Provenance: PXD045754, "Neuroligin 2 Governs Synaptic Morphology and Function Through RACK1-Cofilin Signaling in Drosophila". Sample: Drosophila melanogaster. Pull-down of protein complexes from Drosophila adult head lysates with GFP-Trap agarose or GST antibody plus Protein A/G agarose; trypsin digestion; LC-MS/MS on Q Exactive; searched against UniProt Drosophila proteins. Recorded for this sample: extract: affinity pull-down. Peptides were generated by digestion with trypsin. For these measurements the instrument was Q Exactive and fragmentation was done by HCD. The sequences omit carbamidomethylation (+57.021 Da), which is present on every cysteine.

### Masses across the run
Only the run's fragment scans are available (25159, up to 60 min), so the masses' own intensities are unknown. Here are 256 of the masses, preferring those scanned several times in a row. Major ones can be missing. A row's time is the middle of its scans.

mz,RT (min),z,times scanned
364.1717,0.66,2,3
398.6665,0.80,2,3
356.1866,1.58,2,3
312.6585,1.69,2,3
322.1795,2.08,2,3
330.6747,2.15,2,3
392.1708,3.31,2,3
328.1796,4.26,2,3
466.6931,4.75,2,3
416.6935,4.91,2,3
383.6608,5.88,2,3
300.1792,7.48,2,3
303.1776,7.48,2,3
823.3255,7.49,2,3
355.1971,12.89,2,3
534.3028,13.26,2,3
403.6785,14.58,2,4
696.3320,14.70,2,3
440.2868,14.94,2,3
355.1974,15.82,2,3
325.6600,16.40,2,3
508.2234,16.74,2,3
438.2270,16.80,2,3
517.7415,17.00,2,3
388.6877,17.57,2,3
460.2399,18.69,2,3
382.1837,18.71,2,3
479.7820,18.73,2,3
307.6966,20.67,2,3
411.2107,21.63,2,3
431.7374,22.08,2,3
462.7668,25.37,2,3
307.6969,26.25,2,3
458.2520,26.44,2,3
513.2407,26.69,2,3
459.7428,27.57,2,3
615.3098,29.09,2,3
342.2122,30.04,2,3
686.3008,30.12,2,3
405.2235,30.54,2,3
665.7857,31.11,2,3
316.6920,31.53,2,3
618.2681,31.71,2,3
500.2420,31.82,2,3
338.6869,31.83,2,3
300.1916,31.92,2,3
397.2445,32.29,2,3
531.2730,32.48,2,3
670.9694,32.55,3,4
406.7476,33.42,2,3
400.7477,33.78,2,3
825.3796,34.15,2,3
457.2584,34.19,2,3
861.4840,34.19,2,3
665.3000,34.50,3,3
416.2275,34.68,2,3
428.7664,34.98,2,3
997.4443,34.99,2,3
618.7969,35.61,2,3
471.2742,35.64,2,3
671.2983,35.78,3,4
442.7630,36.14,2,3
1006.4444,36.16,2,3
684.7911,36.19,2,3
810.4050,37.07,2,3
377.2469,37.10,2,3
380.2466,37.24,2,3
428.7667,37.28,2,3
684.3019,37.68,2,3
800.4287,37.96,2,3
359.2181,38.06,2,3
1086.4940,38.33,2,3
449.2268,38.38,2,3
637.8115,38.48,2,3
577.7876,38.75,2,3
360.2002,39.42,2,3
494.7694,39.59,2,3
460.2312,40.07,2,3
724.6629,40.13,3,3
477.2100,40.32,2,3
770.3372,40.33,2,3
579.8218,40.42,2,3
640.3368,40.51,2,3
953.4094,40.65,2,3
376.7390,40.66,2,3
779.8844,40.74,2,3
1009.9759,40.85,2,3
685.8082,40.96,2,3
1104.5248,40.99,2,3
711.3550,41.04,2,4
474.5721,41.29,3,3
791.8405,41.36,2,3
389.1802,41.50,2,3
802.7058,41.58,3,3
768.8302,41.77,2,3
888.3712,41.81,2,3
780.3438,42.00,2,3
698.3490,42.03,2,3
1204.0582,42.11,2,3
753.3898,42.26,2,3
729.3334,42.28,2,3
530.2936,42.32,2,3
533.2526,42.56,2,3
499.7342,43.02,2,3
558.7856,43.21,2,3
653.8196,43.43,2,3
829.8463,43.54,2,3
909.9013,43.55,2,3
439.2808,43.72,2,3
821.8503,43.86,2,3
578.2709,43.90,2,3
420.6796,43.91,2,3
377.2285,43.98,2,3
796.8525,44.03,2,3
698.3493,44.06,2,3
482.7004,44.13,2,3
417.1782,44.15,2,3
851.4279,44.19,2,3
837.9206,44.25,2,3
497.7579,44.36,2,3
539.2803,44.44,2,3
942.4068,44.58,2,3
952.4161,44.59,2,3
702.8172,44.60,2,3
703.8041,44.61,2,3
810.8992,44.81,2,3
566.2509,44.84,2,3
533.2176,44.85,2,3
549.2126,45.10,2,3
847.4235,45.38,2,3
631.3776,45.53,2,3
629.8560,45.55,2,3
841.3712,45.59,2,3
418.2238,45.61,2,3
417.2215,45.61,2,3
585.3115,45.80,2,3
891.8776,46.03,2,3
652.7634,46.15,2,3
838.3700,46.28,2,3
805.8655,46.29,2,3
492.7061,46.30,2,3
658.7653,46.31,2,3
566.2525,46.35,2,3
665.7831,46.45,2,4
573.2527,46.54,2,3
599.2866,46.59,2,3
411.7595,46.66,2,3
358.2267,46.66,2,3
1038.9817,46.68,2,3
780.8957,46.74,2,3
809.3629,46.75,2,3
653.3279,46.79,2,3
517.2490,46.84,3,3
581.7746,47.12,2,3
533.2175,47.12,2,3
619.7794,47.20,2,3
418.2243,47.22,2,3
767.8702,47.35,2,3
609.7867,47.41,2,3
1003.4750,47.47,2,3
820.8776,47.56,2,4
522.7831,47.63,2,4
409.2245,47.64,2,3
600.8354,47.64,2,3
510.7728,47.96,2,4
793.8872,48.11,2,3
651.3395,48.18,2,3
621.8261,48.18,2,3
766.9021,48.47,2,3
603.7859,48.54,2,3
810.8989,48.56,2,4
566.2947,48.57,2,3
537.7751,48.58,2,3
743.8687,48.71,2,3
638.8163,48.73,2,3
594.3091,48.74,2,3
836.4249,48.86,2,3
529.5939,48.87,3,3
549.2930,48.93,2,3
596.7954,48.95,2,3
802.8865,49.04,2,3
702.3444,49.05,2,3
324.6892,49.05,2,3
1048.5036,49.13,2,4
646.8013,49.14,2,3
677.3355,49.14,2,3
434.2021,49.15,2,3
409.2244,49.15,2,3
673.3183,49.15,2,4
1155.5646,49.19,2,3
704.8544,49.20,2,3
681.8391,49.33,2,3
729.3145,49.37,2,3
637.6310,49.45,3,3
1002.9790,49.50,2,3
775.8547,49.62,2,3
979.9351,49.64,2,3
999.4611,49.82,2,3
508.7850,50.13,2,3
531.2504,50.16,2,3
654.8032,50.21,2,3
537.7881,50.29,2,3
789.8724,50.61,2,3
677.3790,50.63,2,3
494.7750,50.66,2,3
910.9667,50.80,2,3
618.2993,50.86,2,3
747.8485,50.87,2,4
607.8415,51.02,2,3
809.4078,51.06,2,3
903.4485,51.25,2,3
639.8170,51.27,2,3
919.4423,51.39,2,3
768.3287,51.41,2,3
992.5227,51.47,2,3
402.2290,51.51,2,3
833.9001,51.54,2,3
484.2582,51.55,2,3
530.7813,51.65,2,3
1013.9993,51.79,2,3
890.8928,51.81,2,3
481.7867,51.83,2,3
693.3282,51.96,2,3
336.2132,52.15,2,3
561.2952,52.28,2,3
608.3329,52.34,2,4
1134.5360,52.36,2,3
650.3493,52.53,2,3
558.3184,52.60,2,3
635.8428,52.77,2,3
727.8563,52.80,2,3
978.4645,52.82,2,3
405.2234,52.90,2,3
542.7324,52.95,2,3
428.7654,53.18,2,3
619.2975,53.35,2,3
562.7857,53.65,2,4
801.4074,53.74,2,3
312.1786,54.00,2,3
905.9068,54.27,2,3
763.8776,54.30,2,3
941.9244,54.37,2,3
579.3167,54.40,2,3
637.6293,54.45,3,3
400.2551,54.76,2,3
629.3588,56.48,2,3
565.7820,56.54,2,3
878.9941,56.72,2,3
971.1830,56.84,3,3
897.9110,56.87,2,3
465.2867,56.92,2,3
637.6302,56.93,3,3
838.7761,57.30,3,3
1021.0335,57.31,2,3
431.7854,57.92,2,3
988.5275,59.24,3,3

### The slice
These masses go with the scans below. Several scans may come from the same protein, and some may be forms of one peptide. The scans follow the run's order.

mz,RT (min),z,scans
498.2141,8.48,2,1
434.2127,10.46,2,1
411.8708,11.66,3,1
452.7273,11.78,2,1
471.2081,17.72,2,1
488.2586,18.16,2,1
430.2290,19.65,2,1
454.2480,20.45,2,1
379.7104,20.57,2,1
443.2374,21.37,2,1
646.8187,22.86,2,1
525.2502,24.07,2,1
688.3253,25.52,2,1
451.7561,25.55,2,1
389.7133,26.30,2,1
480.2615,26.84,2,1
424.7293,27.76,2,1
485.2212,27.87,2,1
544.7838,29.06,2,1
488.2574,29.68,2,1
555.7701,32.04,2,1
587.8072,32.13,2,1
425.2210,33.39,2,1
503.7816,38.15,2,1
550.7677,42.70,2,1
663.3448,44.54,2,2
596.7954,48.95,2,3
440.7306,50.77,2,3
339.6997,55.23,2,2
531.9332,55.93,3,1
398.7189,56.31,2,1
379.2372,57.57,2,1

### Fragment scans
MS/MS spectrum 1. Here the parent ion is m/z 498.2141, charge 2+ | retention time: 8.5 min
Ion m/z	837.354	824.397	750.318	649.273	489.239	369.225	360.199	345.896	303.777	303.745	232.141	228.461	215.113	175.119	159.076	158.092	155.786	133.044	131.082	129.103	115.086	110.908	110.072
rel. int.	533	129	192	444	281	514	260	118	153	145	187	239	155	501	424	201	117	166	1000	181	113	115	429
Ion assignments: y1 = 175.119, y2 = 232.141, y3 = 360.199, y4 = 489.239, y5 = 649.273, y6 = 750.318, y7 = 837.354, b2 = 159.076, y1-NH3 = 158.092, y2-NH3 = 215.113, a2 = 131.082, immonium C(cam) = 133.044
Proposed sequence: SASTCEQGR, confident, 99%

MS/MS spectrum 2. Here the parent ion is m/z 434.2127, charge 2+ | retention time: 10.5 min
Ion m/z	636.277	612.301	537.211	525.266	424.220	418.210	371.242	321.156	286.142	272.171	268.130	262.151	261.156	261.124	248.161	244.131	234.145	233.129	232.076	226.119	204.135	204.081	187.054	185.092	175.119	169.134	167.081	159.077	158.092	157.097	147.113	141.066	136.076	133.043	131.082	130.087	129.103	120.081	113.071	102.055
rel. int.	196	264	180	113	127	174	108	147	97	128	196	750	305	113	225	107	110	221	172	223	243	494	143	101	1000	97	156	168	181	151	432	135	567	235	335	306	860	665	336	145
Ion assignments: y1 = 147.113, y2 = 261.156, y3 = 424.220, y4 = 525.266, y5 = 612.301, b2 = 159.077, y1-H2O = 129.103, y1-NH3 = 130.087, y2-NH3 = 244.131, b2-H2O = 141.066, a2 = 131.082, int(TPS-H2O) = 268.130, int(TPS) = 286.142, immonium Y = 136.076
Proposed sequence: GTPSTYNK, confident, 99%

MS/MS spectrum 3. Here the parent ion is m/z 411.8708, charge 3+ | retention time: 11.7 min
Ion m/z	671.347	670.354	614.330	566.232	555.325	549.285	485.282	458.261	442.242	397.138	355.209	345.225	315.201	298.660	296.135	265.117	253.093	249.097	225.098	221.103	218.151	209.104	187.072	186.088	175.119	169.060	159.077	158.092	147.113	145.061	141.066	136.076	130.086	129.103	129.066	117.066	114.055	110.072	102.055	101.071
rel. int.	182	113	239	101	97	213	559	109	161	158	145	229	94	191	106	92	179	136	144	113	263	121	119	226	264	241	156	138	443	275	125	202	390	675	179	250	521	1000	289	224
Ion assignments: y1 = 147.113, y2 = 218.151, y3 = 355.209, y4 = 442.242, y5 = 555.325, y6 = 670.354, b1 = 114.055, y1-H2O = 129.103, y1-NH3 = 130.086, int(SHA) = 296.135, immonium Q = 101.071, immonium H = 110.072
Proposed sequence: [+42.0106]-AGQQHDISHAK, confident, 99%

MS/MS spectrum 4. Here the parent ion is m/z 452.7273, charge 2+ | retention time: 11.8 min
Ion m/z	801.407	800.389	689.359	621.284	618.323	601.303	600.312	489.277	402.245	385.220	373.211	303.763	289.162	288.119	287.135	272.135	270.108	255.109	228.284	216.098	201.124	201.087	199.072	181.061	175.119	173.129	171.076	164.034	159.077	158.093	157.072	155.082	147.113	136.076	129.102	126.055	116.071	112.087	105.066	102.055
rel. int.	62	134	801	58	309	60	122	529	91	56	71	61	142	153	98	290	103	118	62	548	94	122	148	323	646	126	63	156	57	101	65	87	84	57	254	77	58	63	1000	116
Ion assignments: y1 = 175.119, y2 = 289.162, y3 = 402.245, y4 = 489.277, y5 = 618.323, y6 = 689.359, b2 = 216.098, b3 = 287.135, y1-NH3 = 158.093, y2-NH3 = 272.135, y3-NH3 = 385.220, y5-H2O = 600.312, y7-NH3 = 800.389, b2-NH3 = 199.072, b3-NH3 = 270.108, int(SI-CO) = 173.129, int(AE) = 201.087, int(SI) = 201.124, int(AES) = 288.119, immonium E = 102.055, immonium R-NH3 = 112.087
Proposed sequence: SQAESINR, confident, 99%

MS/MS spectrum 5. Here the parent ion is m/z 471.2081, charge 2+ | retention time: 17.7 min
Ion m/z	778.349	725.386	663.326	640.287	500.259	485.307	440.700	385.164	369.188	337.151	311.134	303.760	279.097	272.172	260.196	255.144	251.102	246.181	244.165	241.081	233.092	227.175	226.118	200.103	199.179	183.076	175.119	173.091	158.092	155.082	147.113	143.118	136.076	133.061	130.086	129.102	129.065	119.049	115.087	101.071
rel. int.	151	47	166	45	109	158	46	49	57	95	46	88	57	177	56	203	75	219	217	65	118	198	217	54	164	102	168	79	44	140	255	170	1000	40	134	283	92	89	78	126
Ion assignments: y1 = 175.119, y2 = 272.172, y4 = 500.259, y5 = 663.326, y6 = 778.349, b2 = 279.097, y1-NH3 = 158.092, y2-NH3 = 255.144, y3-NH3 = 369.188, a2 = 251.102, immonium Y = 136.076
Proposed sequence: YDYNNPR, confident, 99%

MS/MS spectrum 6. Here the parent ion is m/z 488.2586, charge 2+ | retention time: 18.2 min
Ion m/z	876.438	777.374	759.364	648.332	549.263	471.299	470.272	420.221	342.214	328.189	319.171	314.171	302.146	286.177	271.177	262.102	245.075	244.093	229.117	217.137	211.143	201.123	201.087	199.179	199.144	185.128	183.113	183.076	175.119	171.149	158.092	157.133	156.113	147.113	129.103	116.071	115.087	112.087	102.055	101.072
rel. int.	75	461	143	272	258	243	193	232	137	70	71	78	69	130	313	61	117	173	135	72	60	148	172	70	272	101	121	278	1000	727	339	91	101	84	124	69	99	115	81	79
Ion assignments: y1 = 175.119, y3 = 319.171, y4 = 420.221, y5 = 549.263, y6 = 648.332, y7 = 777.374, y8 = 876.438, b2 = 199.144, b3 = 328.189, y1-NH3 = 158.092, y3-NH3 = 302.146, y7-H2O = 759.364, a2 = 171.149, int(VE-CO) = 201.123, int(VE) = 229.117, immonium E = 102.055, immonium R-NH3 = 112.087
Proposed sequence: VVEVETSGR, confident, 99%

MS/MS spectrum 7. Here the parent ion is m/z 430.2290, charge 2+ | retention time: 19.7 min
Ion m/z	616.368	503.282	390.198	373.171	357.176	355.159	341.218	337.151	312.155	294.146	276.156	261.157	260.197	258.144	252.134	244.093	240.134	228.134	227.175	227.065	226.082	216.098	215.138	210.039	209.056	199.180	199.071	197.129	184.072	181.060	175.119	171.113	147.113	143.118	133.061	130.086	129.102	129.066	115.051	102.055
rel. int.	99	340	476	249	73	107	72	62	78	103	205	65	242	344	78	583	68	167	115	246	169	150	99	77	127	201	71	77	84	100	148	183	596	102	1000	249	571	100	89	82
Ion assignments: y1 = 147.113, y2 = 276.156, y3 = 390.198, y4 = 503.282, y5 = 616.368, b2 = 244.093, b3 = 357.176, y1-H2O = 129.102, y1-NH3 = 130.086, y2-H2O = 258.144, y3-NH3 = 373.171, b2-H2O = 226.082, b2-NH3 = 227.065, a2 = 216.098, int(II-CO) = 199.180, int(II) = 227.175, int(IN) = 228.134, int(IIN) = 341.218, immonium E = 102.055
Proposed sequence: DQIINEK, confident, 99%

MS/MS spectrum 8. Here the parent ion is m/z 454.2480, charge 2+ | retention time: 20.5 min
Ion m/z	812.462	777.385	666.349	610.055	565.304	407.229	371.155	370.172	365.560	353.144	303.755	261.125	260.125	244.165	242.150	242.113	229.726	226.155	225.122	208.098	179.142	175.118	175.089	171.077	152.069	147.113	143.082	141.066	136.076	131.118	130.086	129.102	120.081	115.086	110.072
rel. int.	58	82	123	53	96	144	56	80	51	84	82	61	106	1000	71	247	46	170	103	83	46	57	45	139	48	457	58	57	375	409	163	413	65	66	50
Ion assignments: y1 = 147.113, y2 = 244.165, y3 = 407.229, y5 = 565.304, y6 = 666.349, b2 = 242.150, y1-H2O = 129.102, y1-NH3 = 130.086, y2-H2O = 226.155, y7-NH3 = 777.385, b2-NH3 = 225.122, int(TSA-H2O) = 242.113, int(TSA) = 260.125, int(YP) = 261.125, immonium Y = 136.076
Proposed sequence: LQTSAYPK, confident, 99%

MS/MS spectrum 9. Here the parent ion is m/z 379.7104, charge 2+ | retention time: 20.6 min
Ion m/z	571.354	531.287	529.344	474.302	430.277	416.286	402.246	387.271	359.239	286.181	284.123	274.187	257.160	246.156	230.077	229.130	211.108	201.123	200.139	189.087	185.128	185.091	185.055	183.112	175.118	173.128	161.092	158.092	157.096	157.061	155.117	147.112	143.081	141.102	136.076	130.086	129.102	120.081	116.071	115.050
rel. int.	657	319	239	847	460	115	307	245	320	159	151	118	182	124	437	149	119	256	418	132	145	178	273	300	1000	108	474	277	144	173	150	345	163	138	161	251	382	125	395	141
Ion assignments: y1 = 175.118, y2 = 274.187, y4 = 402.246, y5 = 531.287, y1-NH3 = 158.092, y2-NH3 = 257.160, b2-NH3 = 211.108, a2 = 200.139
Proposed sequence: NLEAGVR, likely, 80%; or something unlisted, unlikely, 20%

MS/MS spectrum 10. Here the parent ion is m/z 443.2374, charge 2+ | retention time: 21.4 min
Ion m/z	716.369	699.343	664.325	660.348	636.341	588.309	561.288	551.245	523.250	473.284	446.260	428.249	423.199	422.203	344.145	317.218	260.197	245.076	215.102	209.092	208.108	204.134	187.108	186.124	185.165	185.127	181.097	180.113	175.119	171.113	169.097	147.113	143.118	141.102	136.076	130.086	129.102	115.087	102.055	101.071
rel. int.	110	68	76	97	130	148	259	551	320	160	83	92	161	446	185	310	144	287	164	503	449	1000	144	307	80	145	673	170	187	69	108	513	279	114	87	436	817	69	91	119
Ion assignments: y1 = 147.113, y2 = 204.134, y3 = 317.218, y4 = 446.260, y5 = 561.288, y1-H2O = 129.102, y1-NH3 = 130.086, y2-H2O = 186.124, y2-NH3 = 187.108, y4-H2O = 428.249, b2-H2O = 208.108, b2-NH3 = 209.092, b4-H2O = 422.203, b5-H2O = 551.245, b6-H2O = 664.325, a1 = 101.071, int(IG-CO) = 143.118, int(IG) = 171.113, int(VD) = 215.102, int(DE) = 245.076, int(VDE) = 344.145, immonium E = 102.055
Proposed sequence: QPVDEIGK, confident, 99%

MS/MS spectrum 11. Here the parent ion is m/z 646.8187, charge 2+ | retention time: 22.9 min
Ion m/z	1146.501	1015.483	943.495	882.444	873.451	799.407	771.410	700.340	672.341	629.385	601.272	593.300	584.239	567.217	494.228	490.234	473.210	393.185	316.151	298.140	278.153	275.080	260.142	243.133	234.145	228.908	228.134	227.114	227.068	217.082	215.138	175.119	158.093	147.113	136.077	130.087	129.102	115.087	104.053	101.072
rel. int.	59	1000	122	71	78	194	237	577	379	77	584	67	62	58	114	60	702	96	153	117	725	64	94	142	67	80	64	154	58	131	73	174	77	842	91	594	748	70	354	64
Ion assignments: y1 = 147.113, y2 = 278.153, y3 = 393.185, y4 = 494.228, y5 = 593.300, b4 = 473.210, b5 = 601.272, b6 = 700.340, b7 = 799.407, b9 = 1015.483, y1-H2O = 129.102, y1-NH3 = 130.087, y2-H2O = 260.142, b2-NH3 = 227.114, b5-NH3 = 584.239, b8-H2O = 882.444, a6 = 672.341, a7 = 771.410, int(TD) = 217.082, int(QV) = 228.134, int(VTD-H2O) = 298.140, int(VTD) = 316.151, immonium Q = 101.072, immonium M = 104.053
Proposed sequence: SRNDQVVTDMK, confident, 99%

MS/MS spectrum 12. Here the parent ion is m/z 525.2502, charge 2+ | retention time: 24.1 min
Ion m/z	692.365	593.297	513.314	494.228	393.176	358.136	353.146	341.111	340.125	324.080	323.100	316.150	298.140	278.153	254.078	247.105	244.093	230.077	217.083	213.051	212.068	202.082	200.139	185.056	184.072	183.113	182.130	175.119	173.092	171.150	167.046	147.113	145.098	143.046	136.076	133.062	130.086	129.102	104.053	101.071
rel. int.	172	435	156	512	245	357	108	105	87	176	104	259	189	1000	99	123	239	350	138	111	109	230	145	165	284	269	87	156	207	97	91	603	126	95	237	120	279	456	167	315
Relative to scan 11, this peptide measures about 243.14 Da lighter. Recurring here: scan 11's y1, y2, y3, y4 and y5. Moved by the same mass: that scan's b4 to 230.077 (b2 here), b5 to 358.136 (b3 here).
Ion assignments: y1 = 147.113, y2 = 278.153, y3 = 393.176, y4 = 494.228, y5 = 593.297, y6 = 692.365, b2 = 230.077, b3 = 358.136, y1-H2O = 129.102, y1-NH3 = 130.086, b2-H2O = 212.068, b2-NH3 = 213.051, b3-H2O = 340.125, b3-NH3 = 341.111, a2 = 202.082, int(TD) = 217.083, int(DQ) = 244.093, int(VTD-H2O) = 298.140, int(VTD) = 316.150, immonium Q = 101.071, immonium M = 104.053
Proposed sequence: NDQVVTDMK, confident, 99%

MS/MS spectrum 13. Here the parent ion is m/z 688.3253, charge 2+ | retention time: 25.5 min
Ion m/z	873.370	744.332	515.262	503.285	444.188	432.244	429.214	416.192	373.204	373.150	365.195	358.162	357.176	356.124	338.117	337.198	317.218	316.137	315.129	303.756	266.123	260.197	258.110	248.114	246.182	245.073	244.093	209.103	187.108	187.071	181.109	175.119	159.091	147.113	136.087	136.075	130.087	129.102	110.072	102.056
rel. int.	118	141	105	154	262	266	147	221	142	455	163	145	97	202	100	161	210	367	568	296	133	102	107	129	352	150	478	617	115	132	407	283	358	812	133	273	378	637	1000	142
Ion assignments: y1 = 147.113, y2 = 246.182, y4 = 432.244, y5 = 503.285, b2 = 209.103, b3 = 266.123, b4 = 365.195, b7 = 744.332, b8 = 873.370, y1-H2O = 129.102, y1-NH3 = 130.087, y8-NH3 2+ = 416.192, b3-H2O = 248.114, a2 = 181.109, a4 = 337.198, int(AD) = 187.071, int(AAD) = 258.110, int(AADV) = 357.176, immonium E = 102.056, immonium H = 110.072, immonium Y = 136.075
Proposed sequence: HAGVYTDEAADVK, confident, 99%

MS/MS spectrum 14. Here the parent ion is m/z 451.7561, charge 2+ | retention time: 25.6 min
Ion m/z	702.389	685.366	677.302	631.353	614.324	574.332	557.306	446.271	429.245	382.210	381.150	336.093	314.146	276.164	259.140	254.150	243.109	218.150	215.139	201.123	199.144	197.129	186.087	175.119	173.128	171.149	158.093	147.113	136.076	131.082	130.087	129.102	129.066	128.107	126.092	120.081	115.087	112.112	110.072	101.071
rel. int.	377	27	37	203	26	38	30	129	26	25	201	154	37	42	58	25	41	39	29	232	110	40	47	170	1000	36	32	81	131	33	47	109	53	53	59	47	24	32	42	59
Ion assignments: y1 = 175.119, y2 = 276.164, y4 = 446.271, y5 = 574.332, y6 = 631.353, y7 = 702.389, b2 = 201.123, y1-NH3 = 158.093, y2-NH3 = 259.140, y4-NH3 = 429.245, y5-NH3 = 557.306, y6-NH3 = 614.324, y7-NH3 = 685.366, b3-H2O = 254.150, a2 = 173.128, int(AG) = 129.066, int(GQ) = 186.087, int(LT-H2O) = 197.129, int(LT) = 215.139, int(GQG) = 243.109, int(AGQG) = 314.146, immonium Q = 101.071
Proposed sequence: SLAGQGLTR, confident, 99%

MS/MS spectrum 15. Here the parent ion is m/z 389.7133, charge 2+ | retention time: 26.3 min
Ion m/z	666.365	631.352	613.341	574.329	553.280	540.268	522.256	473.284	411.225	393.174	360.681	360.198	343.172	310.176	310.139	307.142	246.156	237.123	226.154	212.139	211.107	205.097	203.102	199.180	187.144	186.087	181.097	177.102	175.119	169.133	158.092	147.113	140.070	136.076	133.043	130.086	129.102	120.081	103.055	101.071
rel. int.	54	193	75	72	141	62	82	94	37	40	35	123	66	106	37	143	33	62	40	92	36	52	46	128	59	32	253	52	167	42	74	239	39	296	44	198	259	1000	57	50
Ion assignments: y1 = 175.119, y2 = 246.156, y3 = 360.198, y4 = 473.284, y5 = 574.329, y6 = 631.352, b2 = 205.097, y1-NH3 = 158.092, y3-NH3 = 343.172, y6-H2O = 613.341, a2 = 177.102, int(NA) = 186.087, immonium F = 120.081
Proposed sequence: FGTINAR, confident, 99%

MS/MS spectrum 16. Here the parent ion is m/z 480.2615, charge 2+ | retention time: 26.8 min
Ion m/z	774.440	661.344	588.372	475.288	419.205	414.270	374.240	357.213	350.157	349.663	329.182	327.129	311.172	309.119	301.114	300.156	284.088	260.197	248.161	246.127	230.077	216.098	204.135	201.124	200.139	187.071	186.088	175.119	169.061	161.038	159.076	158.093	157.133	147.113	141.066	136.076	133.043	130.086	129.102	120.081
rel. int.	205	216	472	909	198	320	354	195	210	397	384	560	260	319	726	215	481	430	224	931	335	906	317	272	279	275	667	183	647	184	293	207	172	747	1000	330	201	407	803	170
Ion assignments: y1 = 147.113, y2 = 260.197, y3 = 374.240, y4 = 475.288, y5 = 588.372, y7 = 774.440, b2 = 186.088, b3 = 301.114, y1-H2O = 129.102, y1-NH3 = 130.086, y3-NH3 = 357.213, b2-NH3 = 169.061, b3-NH3 = 284.088, a2 = 158.093, int(DAI) = 300.156, int(ITN-H2O) = 311.172, int(ITN) = 329.182
Proposed sequence: ANDAITNIK, confident, 99%

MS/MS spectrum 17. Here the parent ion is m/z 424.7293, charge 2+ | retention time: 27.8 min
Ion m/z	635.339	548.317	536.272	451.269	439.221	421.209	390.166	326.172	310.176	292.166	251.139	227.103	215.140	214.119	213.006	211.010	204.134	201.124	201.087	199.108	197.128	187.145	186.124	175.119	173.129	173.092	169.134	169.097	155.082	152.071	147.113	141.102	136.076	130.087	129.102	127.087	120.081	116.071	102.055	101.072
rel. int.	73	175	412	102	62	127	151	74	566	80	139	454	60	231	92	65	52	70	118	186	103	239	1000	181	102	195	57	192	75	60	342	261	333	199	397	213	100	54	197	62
Ion assignments: y1 = 147.113, y2 = 310.176, y3 = 439.221, y4 = 536.272, y5 = 635.339, b2 = 214.119, y1-H2O = 129.102, y1-NH3 = 130.087, y2-H2O = 292.166, y3-H2O = 421.209, a2 = 186.124, int(VP-CO) = 169.134, int(VP) = 197.128, int(PE-CO) = 199.108, int(PE) = 227.103, int(VPE) = 326.172, int(PEY) = 390.166, immonium E = 102.055, immonium Y = 136.076
Proposed sequence: NVVPEYK, confident, 99%

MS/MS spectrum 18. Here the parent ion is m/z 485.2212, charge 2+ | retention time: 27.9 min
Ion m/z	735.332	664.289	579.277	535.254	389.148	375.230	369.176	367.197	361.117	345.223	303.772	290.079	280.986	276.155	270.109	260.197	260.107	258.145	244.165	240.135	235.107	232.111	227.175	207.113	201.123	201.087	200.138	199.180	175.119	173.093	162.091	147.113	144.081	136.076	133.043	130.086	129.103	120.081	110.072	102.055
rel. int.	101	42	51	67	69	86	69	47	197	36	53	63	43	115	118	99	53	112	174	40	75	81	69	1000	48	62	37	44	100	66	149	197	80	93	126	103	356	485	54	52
Ion assignments: y1 = 147.113, y2 = 276.155, y4 = 535.254, y5 = 664.289, y6 = 735.332, b2 = 235.107, y1-H2O = 129.103, y1-NH3 = 130.086, y2-H2O = 258.145, a2 = 207.113, int(AE-CO) = 173.093, int(AE) = 201.087, int(CV-CO) = 232.111, int(CV) = 260.107, int(EC) = 290.079, int(AEC) = 361.117, int(ECV) = 389.148, immonium E = 102.055, immonium F = 120.081, immonium C(cam) = 133.043
Proposed sequence: SFAECVEK, confident, 99%

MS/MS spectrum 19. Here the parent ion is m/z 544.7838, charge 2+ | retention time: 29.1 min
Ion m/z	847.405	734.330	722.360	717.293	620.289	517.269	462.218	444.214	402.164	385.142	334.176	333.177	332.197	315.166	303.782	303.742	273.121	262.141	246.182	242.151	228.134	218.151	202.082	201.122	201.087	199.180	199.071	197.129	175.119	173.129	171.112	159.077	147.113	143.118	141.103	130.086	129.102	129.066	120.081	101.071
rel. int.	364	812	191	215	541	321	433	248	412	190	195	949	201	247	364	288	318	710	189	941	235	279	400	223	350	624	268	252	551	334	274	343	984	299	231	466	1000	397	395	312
Ion assignments: y1 = 147.113, y2 = 262.141, y3 = 333.177, y4 = 462.218, y6 = 620.289, y7 = 734.330, y8 = 847.405, b2 = 129.066, b3 = 242.151, y1-H2O = 129.102, y1-NH3 = 130.086, y3-H2O = 315.166, y4-H2O = 444.214, y7-NH3 = 717.293, a2 = 101.071, int(GL-CO) = 143.118, int(SA) = 159.077, int(GL) = 171.112, int(AE) = 201.087, int(NS) = 202.082, int(IN) = 228.134, int(NSA) = 273.121, int(NSAE) = 402.164
Proposed sequence: AGLINSAEADK, confident, 99%

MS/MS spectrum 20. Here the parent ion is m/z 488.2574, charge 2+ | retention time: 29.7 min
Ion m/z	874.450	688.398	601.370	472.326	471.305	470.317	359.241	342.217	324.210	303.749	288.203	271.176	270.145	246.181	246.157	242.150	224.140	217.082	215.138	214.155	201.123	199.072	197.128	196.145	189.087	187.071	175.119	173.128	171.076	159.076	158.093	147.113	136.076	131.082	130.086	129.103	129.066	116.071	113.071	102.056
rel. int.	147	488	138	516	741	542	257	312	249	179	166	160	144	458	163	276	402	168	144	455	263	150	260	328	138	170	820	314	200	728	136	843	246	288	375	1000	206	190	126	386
Ion assignments: y1 = 175.119, y2 = 246.157, y3 = 359.241, y4 = 472.326, y5 = 601.370, y6 = 688.398, b2 = 159.076, y1-NH3 = 158.093, y3-NH3 = 342.217, a2 = 131.082, immonium E = 102.056
Proposed sequence: TGESEILAR, confident, 99%

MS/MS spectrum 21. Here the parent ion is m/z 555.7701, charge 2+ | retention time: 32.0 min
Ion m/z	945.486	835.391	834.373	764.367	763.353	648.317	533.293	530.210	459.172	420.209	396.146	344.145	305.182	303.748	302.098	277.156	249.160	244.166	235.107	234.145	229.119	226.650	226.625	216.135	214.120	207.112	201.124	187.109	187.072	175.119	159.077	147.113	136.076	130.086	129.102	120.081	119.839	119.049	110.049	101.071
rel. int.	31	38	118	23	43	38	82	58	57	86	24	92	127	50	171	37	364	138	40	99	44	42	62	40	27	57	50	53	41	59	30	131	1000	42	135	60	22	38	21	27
Ion assignments: y1 = 147.113, y2 = 234.145, y3 = 305.182, y4 = 420.209, y5 = 533.293, y6 = 648.317, y7 = 763.353, b2 = 277.156, y1-H2O = 129.102, y1-NH3 = 130.086, y2-H2O = 216.135, a2 = 249.160, int(AS) = 159.077, int(AD) = 187.072, int(DL-CO) = 201.124, int(YA-CO) = 207.112, int(DL) = 229.119, int(YA) = 235.107, int(ADD) = 302.098, int(DDL) = 344.145, int(DDLD) = 459.172, immonium Y = 136.076
Proposed sequence: LYADDLDASK, confident, 99%

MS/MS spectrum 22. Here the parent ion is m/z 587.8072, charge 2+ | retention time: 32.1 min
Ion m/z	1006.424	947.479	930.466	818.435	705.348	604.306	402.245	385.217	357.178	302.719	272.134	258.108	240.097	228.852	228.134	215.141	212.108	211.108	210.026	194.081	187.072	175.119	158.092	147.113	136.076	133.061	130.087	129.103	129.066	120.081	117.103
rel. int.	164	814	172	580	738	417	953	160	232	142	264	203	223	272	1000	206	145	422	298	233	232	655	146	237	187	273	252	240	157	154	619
Ion assignments: y1 = 175.119, y3 = 402.245, y5 = 604.306, y6 = 705.348, y7 = 818.435, y8 = 947.479, b2 = 228.134, b3 = 357.178, y1-NH3 = 158.092, y2-NH3 = 272.134, y3-NH3 = 385.217, b2-NH3 = 211.108, int(LT) = 215.141, int(QE-H2O) = 240.097, int(QE) = 258.108
Proposed sequence: VQELTSDLNR, confident, 99%

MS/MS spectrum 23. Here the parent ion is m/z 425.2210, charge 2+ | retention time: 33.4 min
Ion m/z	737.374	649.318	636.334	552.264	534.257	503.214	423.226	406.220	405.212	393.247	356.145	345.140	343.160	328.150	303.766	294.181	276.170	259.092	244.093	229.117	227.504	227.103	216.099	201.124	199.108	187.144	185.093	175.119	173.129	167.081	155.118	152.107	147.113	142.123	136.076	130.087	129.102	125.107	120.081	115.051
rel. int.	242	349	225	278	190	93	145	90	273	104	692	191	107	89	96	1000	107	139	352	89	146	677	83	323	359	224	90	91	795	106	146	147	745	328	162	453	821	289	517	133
Ion assignments: y1 = 147.113, y2 = 294.181, y3 = 423.226, y4 = 552.264, y5 = 649.318, b2 = 201.124, y1-H2O = 129.102, y1-NH3 = 130.087, y2-H2O = 276.170, y3-H2O = 405.212, y4-H2O = 534.257, a2 = 173.129, int(SP-H2O) = 167.081, int(SP) = 185.093, int(PE-CO) = 199.108, int(PE) = 227.103, int(EE) = 259.092, int(PEE) = 356.145, int(PEEF) = 503.214, immonium F = 120.081
Proposed sequence: LSPEEFK, confident, 99%

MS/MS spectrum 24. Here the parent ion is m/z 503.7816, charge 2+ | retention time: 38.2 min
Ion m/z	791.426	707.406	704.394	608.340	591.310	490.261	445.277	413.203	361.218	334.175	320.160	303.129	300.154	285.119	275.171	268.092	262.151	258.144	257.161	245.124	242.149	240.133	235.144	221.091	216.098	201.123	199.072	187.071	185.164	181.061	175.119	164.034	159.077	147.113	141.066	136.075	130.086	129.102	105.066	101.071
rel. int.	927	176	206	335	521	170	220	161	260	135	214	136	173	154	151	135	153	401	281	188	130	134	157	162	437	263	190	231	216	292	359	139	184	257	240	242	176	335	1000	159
Ion assignments: y1 = 147.113, y2 = 275.171, y4 = 445.277, y5 = 608.340, y6 = 707.406, b2 = 187.071, b3 = 300.154, y1-H2O = 129.102, y1-NH3 = 130.086, y2-H2O = 257.161, y2-NH3 = 258.144, y5-NH3 = 591.310, a2 = 159.077, int(VYG) = 320.160, int(YGL) = 334.175, immonium Q = 101.071, immonium Y = 136.075
Proposed sequence: ADIVYGLQK, confident, 99%
Another precursor seems to contribute: SQSLTEVSR (2+), giving y1 = 175.119, b2 = 216.098, y2 = 262.151, b3 = 303.129, y3 = 361.218, y4 = 490.261, y6 = 704.394, y7 = 791.426

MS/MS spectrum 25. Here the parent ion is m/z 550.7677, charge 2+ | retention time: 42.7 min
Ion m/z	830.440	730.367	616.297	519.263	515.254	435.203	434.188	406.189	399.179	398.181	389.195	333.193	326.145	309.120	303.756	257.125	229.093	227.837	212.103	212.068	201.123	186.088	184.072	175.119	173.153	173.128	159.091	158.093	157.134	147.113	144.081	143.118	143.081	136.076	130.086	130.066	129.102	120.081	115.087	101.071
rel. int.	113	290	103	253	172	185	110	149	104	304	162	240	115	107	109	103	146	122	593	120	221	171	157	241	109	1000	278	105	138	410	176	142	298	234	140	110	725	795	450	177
Ion assignments: y1 = 147.113, y2 = 333.193, y5 = 730.367, y8 2+ = 515.254, b2 = 143.081, b3 = 257.125, y1-H2O = 129.102, y1-NH3 = 130.086, a2 = 115.087, int(NNP) = 326.145, int(PNW) = 398.181, immonium W = 159.091
Proposed sequence: AANNPNWWK, confident, 99%

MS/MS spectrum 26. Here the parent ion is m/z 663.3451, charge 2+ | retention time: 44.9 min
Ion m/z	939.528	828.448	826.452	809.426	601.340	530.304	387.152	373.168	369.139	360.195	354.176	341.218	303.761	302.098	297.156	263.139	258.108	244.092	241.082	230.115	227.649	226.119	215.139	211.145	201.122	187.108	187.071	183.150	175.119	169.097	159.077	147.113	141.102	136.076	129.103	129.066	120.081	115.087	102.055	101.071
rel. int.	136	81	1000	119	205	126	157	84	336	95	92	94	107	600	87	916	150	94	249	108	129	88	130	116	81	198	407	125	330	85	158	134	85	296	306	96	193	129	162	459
Ion assignments: y1 = 175.119, y3 = 360.195, y5 = 530.304, y6 = 601.340, y8 = 826.452, y9 = 939.528, b3 = 387.152, y8-NH3 = 809.426, b2-H2O = 241.082, b3-H2O = 369.139, a1 = 102.055, int(PQA) = 297.156, int(PQAG) = 354.176, immonium Q = 101.071
Proposed sequence: EEQLPQAGIANR, probable, 95%

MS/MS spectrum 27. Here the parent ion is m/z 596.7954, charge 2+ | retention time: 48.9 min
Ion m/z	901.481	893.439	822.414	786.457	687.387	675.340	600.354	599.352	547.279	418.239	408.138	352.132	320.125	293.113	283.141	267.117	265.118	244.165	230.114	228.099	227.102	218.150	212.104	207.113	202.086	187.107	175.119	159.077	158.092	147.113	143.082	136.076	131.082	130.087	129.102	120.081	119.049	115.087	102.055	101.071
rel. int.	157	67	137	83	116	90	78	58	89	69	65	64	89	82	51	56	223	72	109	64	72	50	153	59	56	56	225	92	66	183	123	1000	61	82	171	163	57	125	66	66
Ion assignments: y1 = 175.119, y5 = 599.352, b2 = 293.113, b3 = 408.138, y1-NH3 = 158.092, a2 = 265.118, immonium E = 102.055, immonium Y = 136.076
Proposed sequence: YEDVSPEVVR, probable, 90%

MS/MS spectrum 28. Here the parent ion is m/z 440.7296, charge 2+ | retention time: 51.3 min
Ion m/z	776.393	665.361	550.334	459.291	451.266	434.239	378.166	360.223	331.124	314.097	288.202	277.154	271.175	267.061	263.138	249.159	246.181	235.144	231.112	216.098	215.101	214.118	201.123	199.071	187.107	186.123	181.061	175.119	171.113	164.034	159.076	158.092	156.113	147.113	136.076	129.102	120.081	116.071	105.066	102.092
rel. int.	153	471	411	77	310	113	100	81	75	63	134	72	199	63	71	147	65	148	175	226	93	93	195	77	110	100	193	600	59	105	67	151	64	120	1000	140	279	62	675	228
Ion assignments: y1 = 175.119, y2 = 288.202, y3 = 451.266, y4 = 550.334, y5 = 665.361, b2 = 216.098, b3 = 331.124, y1-NH3 = 158.092, y2-NH3 = 271.175, y3-NH3 = 434.239, y6-NH3 = 776.393, b2-NH3 = 199.071, b3-NH3 = 314.097, int(DV-CO) = 187.107, int(DV) = 215.101, int(VY-CO) = 235.144, int(YL-CO) = 249.159, int(VY) = 263.138, int(YL) = 277.154, int(DVY) = 378.166, immonium Y = 136.076
Proposed sequence: SQDVYLR, confident, 99%

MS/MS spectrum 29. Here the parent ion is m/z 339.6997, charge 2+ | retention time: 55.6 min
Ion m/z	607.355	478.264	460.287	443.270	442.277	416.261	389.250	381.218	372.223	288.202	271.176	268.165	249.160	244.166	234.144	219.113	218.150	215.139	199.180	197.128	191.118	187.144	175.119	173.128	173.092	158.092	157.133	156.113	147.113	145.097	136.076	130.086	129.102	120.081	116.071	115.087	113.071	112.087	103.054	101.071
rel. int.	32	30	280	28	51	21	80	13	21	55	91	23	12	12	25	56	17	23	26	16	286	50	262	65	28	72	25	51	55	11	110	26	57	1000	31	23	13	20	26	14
Ion assignments: nothing assigned
Proposed sequence: no reliable match

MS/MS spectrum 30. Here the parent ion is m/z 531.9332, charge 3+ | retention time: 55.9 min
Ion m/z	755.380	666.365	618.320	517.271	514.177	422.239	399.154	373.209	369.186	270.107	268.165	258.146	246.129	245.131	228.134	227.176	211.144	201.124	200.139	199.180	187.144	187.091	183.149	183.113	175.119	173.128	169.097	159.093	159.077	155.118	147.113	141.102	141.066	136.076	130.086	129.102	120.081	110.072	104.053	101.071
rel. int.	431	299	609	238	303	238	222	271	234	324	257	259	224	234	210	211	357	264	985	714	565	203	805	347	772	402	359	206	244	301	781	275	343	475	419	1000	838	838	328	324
Ion assignments: y1 = 175.119, y4 = 517.271, y5 = 618.320, y6 = 755.380, b2 = 227.176, y6-H2O 2+ = 369.186, a2 = 199.180, int(LPG) = 268.165, int(PGD) = 270.107, int(PGDE) = 399.154, int(PGDED) = 514.177, immonium H = 110.072
Proposed sequence: ILPGDEDVHTVNER, probable, 90%

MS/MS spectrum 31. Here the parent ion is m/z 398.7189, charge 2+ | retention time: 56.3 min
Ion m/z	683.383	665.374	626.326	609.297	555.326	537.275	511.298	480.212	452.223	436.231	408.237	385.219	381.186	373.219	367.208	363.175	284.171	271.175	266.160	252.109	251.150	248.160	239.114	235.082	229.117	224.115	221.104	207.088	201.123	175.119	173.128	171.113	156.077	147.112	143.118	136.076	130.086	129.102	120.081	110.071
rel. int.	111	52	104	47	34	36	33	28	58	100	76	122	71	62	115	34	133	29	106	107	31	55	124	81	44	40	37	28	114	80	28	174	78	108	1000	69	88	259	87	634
Ion assignments: y1 = 147.112, y2 = 284.171, y4 = 511.298, y5 = 626.326, b2 = 171.113, y1-H2O = 129.102, y1-NH3 = 130.086, y2-H2O = 266.160, y3-NH3 = 381.186, y5-NH3 = 609.297, a2 = 143.118, int(ID-CO) = 201.123, int(NH-CO) = 224.115, int(ID) = 229.117, int(NH) = 252.109, immonium H = 110.071
Proposed sequence: GIDINHK, likely, 65%; or something unlisted, unlikely, 35%

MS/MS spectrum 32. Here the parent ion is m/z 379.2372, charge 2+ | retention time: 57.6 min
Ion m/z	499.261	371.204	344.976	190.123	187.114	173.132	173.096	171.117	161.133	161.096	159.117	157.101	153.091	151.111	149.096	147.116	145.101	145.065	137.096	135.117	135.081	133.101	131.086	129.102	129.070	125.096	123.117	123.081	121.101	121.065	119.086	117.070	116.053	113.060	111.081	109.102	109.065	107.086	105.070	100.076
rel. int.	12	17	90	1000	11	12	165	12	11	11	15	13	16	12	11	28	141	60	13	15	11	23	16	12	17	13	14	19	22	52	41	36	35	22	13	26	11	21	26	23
Ion assignments: nothing assigned
Proposed sequence: no reliable match

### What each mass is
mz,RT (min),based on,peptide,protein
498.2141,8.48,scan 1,SASTCEQGR,Apoltp
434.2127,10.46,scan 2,GTPSTYNK,FI12865p (D0Z741)
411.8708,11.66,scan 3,[+42.0106]-AGQQHDISHAK,Mitochondrial 2-oxodicarboxylate carrier (Q9V3T2)
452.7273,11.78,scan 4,SQAESINR,Endoplasmic reticulum transmembrane protein (Q9W0M4)
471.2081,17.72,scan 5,YDYNNPR,Apoltp
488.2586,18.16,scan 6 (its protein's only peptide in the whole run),VVEVETSGR,Gnpat (rests on one peptide)
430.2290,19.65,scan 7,DQIINEK,Apoltp
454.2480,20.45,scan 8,LQTSAYPK,Apoltp
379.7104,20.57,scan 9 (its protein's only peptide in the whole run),NLEAGVR (uncertain),"Mic26-27, if the peptide is right (rests on one peptide)"
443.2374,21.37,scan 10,QPVDEIGK,Nfs1
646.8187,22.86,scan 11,SRNDQVVTDMK,FI12865p (D0Z741)
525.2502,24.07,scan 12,NDQVVTDMK,FI12865p (D0Z741)
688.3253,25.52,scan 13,HAGVYTDEAADVK,TrxT-RA
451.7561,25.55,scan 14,SLAGQGLTR,Apoltp
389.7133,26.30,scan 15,FGTINAR,Apoltp
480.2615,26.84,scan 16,ANDAITNIK,Apoltp
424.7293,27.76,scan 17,NVVPEYK,Mitochondrial 2-oxodicarboxylate carrier (Q9V3T2)
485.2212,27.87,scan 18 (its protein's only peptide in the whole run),SFAECVEK,mRpS35 (rests on one peptide)
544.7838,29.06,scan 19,AGLINSAEADK,FI12865p (D0Z741)
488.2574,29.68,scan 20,TGESEILAR,LD21269p (Q9VSI1)
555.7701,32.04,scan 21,LYADDLDASK,FI12865p (D0Z741)
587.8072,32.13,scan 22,VQELTSDLNR,Endoplasmic reticulum transmembrane protein (Q9W0M4)
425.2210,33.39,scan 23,LSPEEFK,Actn
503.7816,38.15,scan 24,ADIVYGLQK,Apoltp
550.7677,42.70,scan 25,AANNPNWWK,Ipo9
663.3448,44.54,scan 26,EEQLPQAGIANR,Apoltp
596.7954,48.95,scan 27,YEDVSPEVVR,Apoltp
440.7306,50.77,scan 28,SQDVYLR,RpL18
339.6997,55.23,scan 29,not assigned,-
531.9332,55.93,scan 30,ILPGDEDVHTVNER,FI12865p (D0Z741)
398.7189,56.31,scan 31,GIDINHK (uncertain),"RpL18, if the peptide is right"
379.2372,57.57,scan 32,not assigned,-

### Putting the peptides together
- Scans 1, 5, 7, 8, 14, 15, 16, 24, 26 and 27: 10 peptides of Apolipoprotein lipid transfer particle (Apoltp, Q7KTG2). These scans cover residues 396-404, 425-431, 834-840, 1016-1027, 1283-1290, 1855-1861, 2830-2838, 2954-2963, 3560-3568 and 3803-3811 of its 4333 residues.
- Scans 2, 11, 12, 19, 21 and 30: 6 peptides of FI12865p (CG9515-RA, D0Z741). These scans cover residues 49-58, 67-77, 96-109, 127-137 and 331-338 of its 481 residues.
- Scans 3 and 17: 2 peptides of Mitochondrial 2-oxodicarboxylate carrier (Dmel\CG5254, Q9V3T2). These scans cover residues 2-12 and 201-207 of its 306 residues.
- Scans 4 and 22: 2 peptides of Endoplasmic reticulum transmembrane protein (Dmel\CG13887, Q9W0M4). These scans cover residues 176-185 and 195-202 of its 228 residues.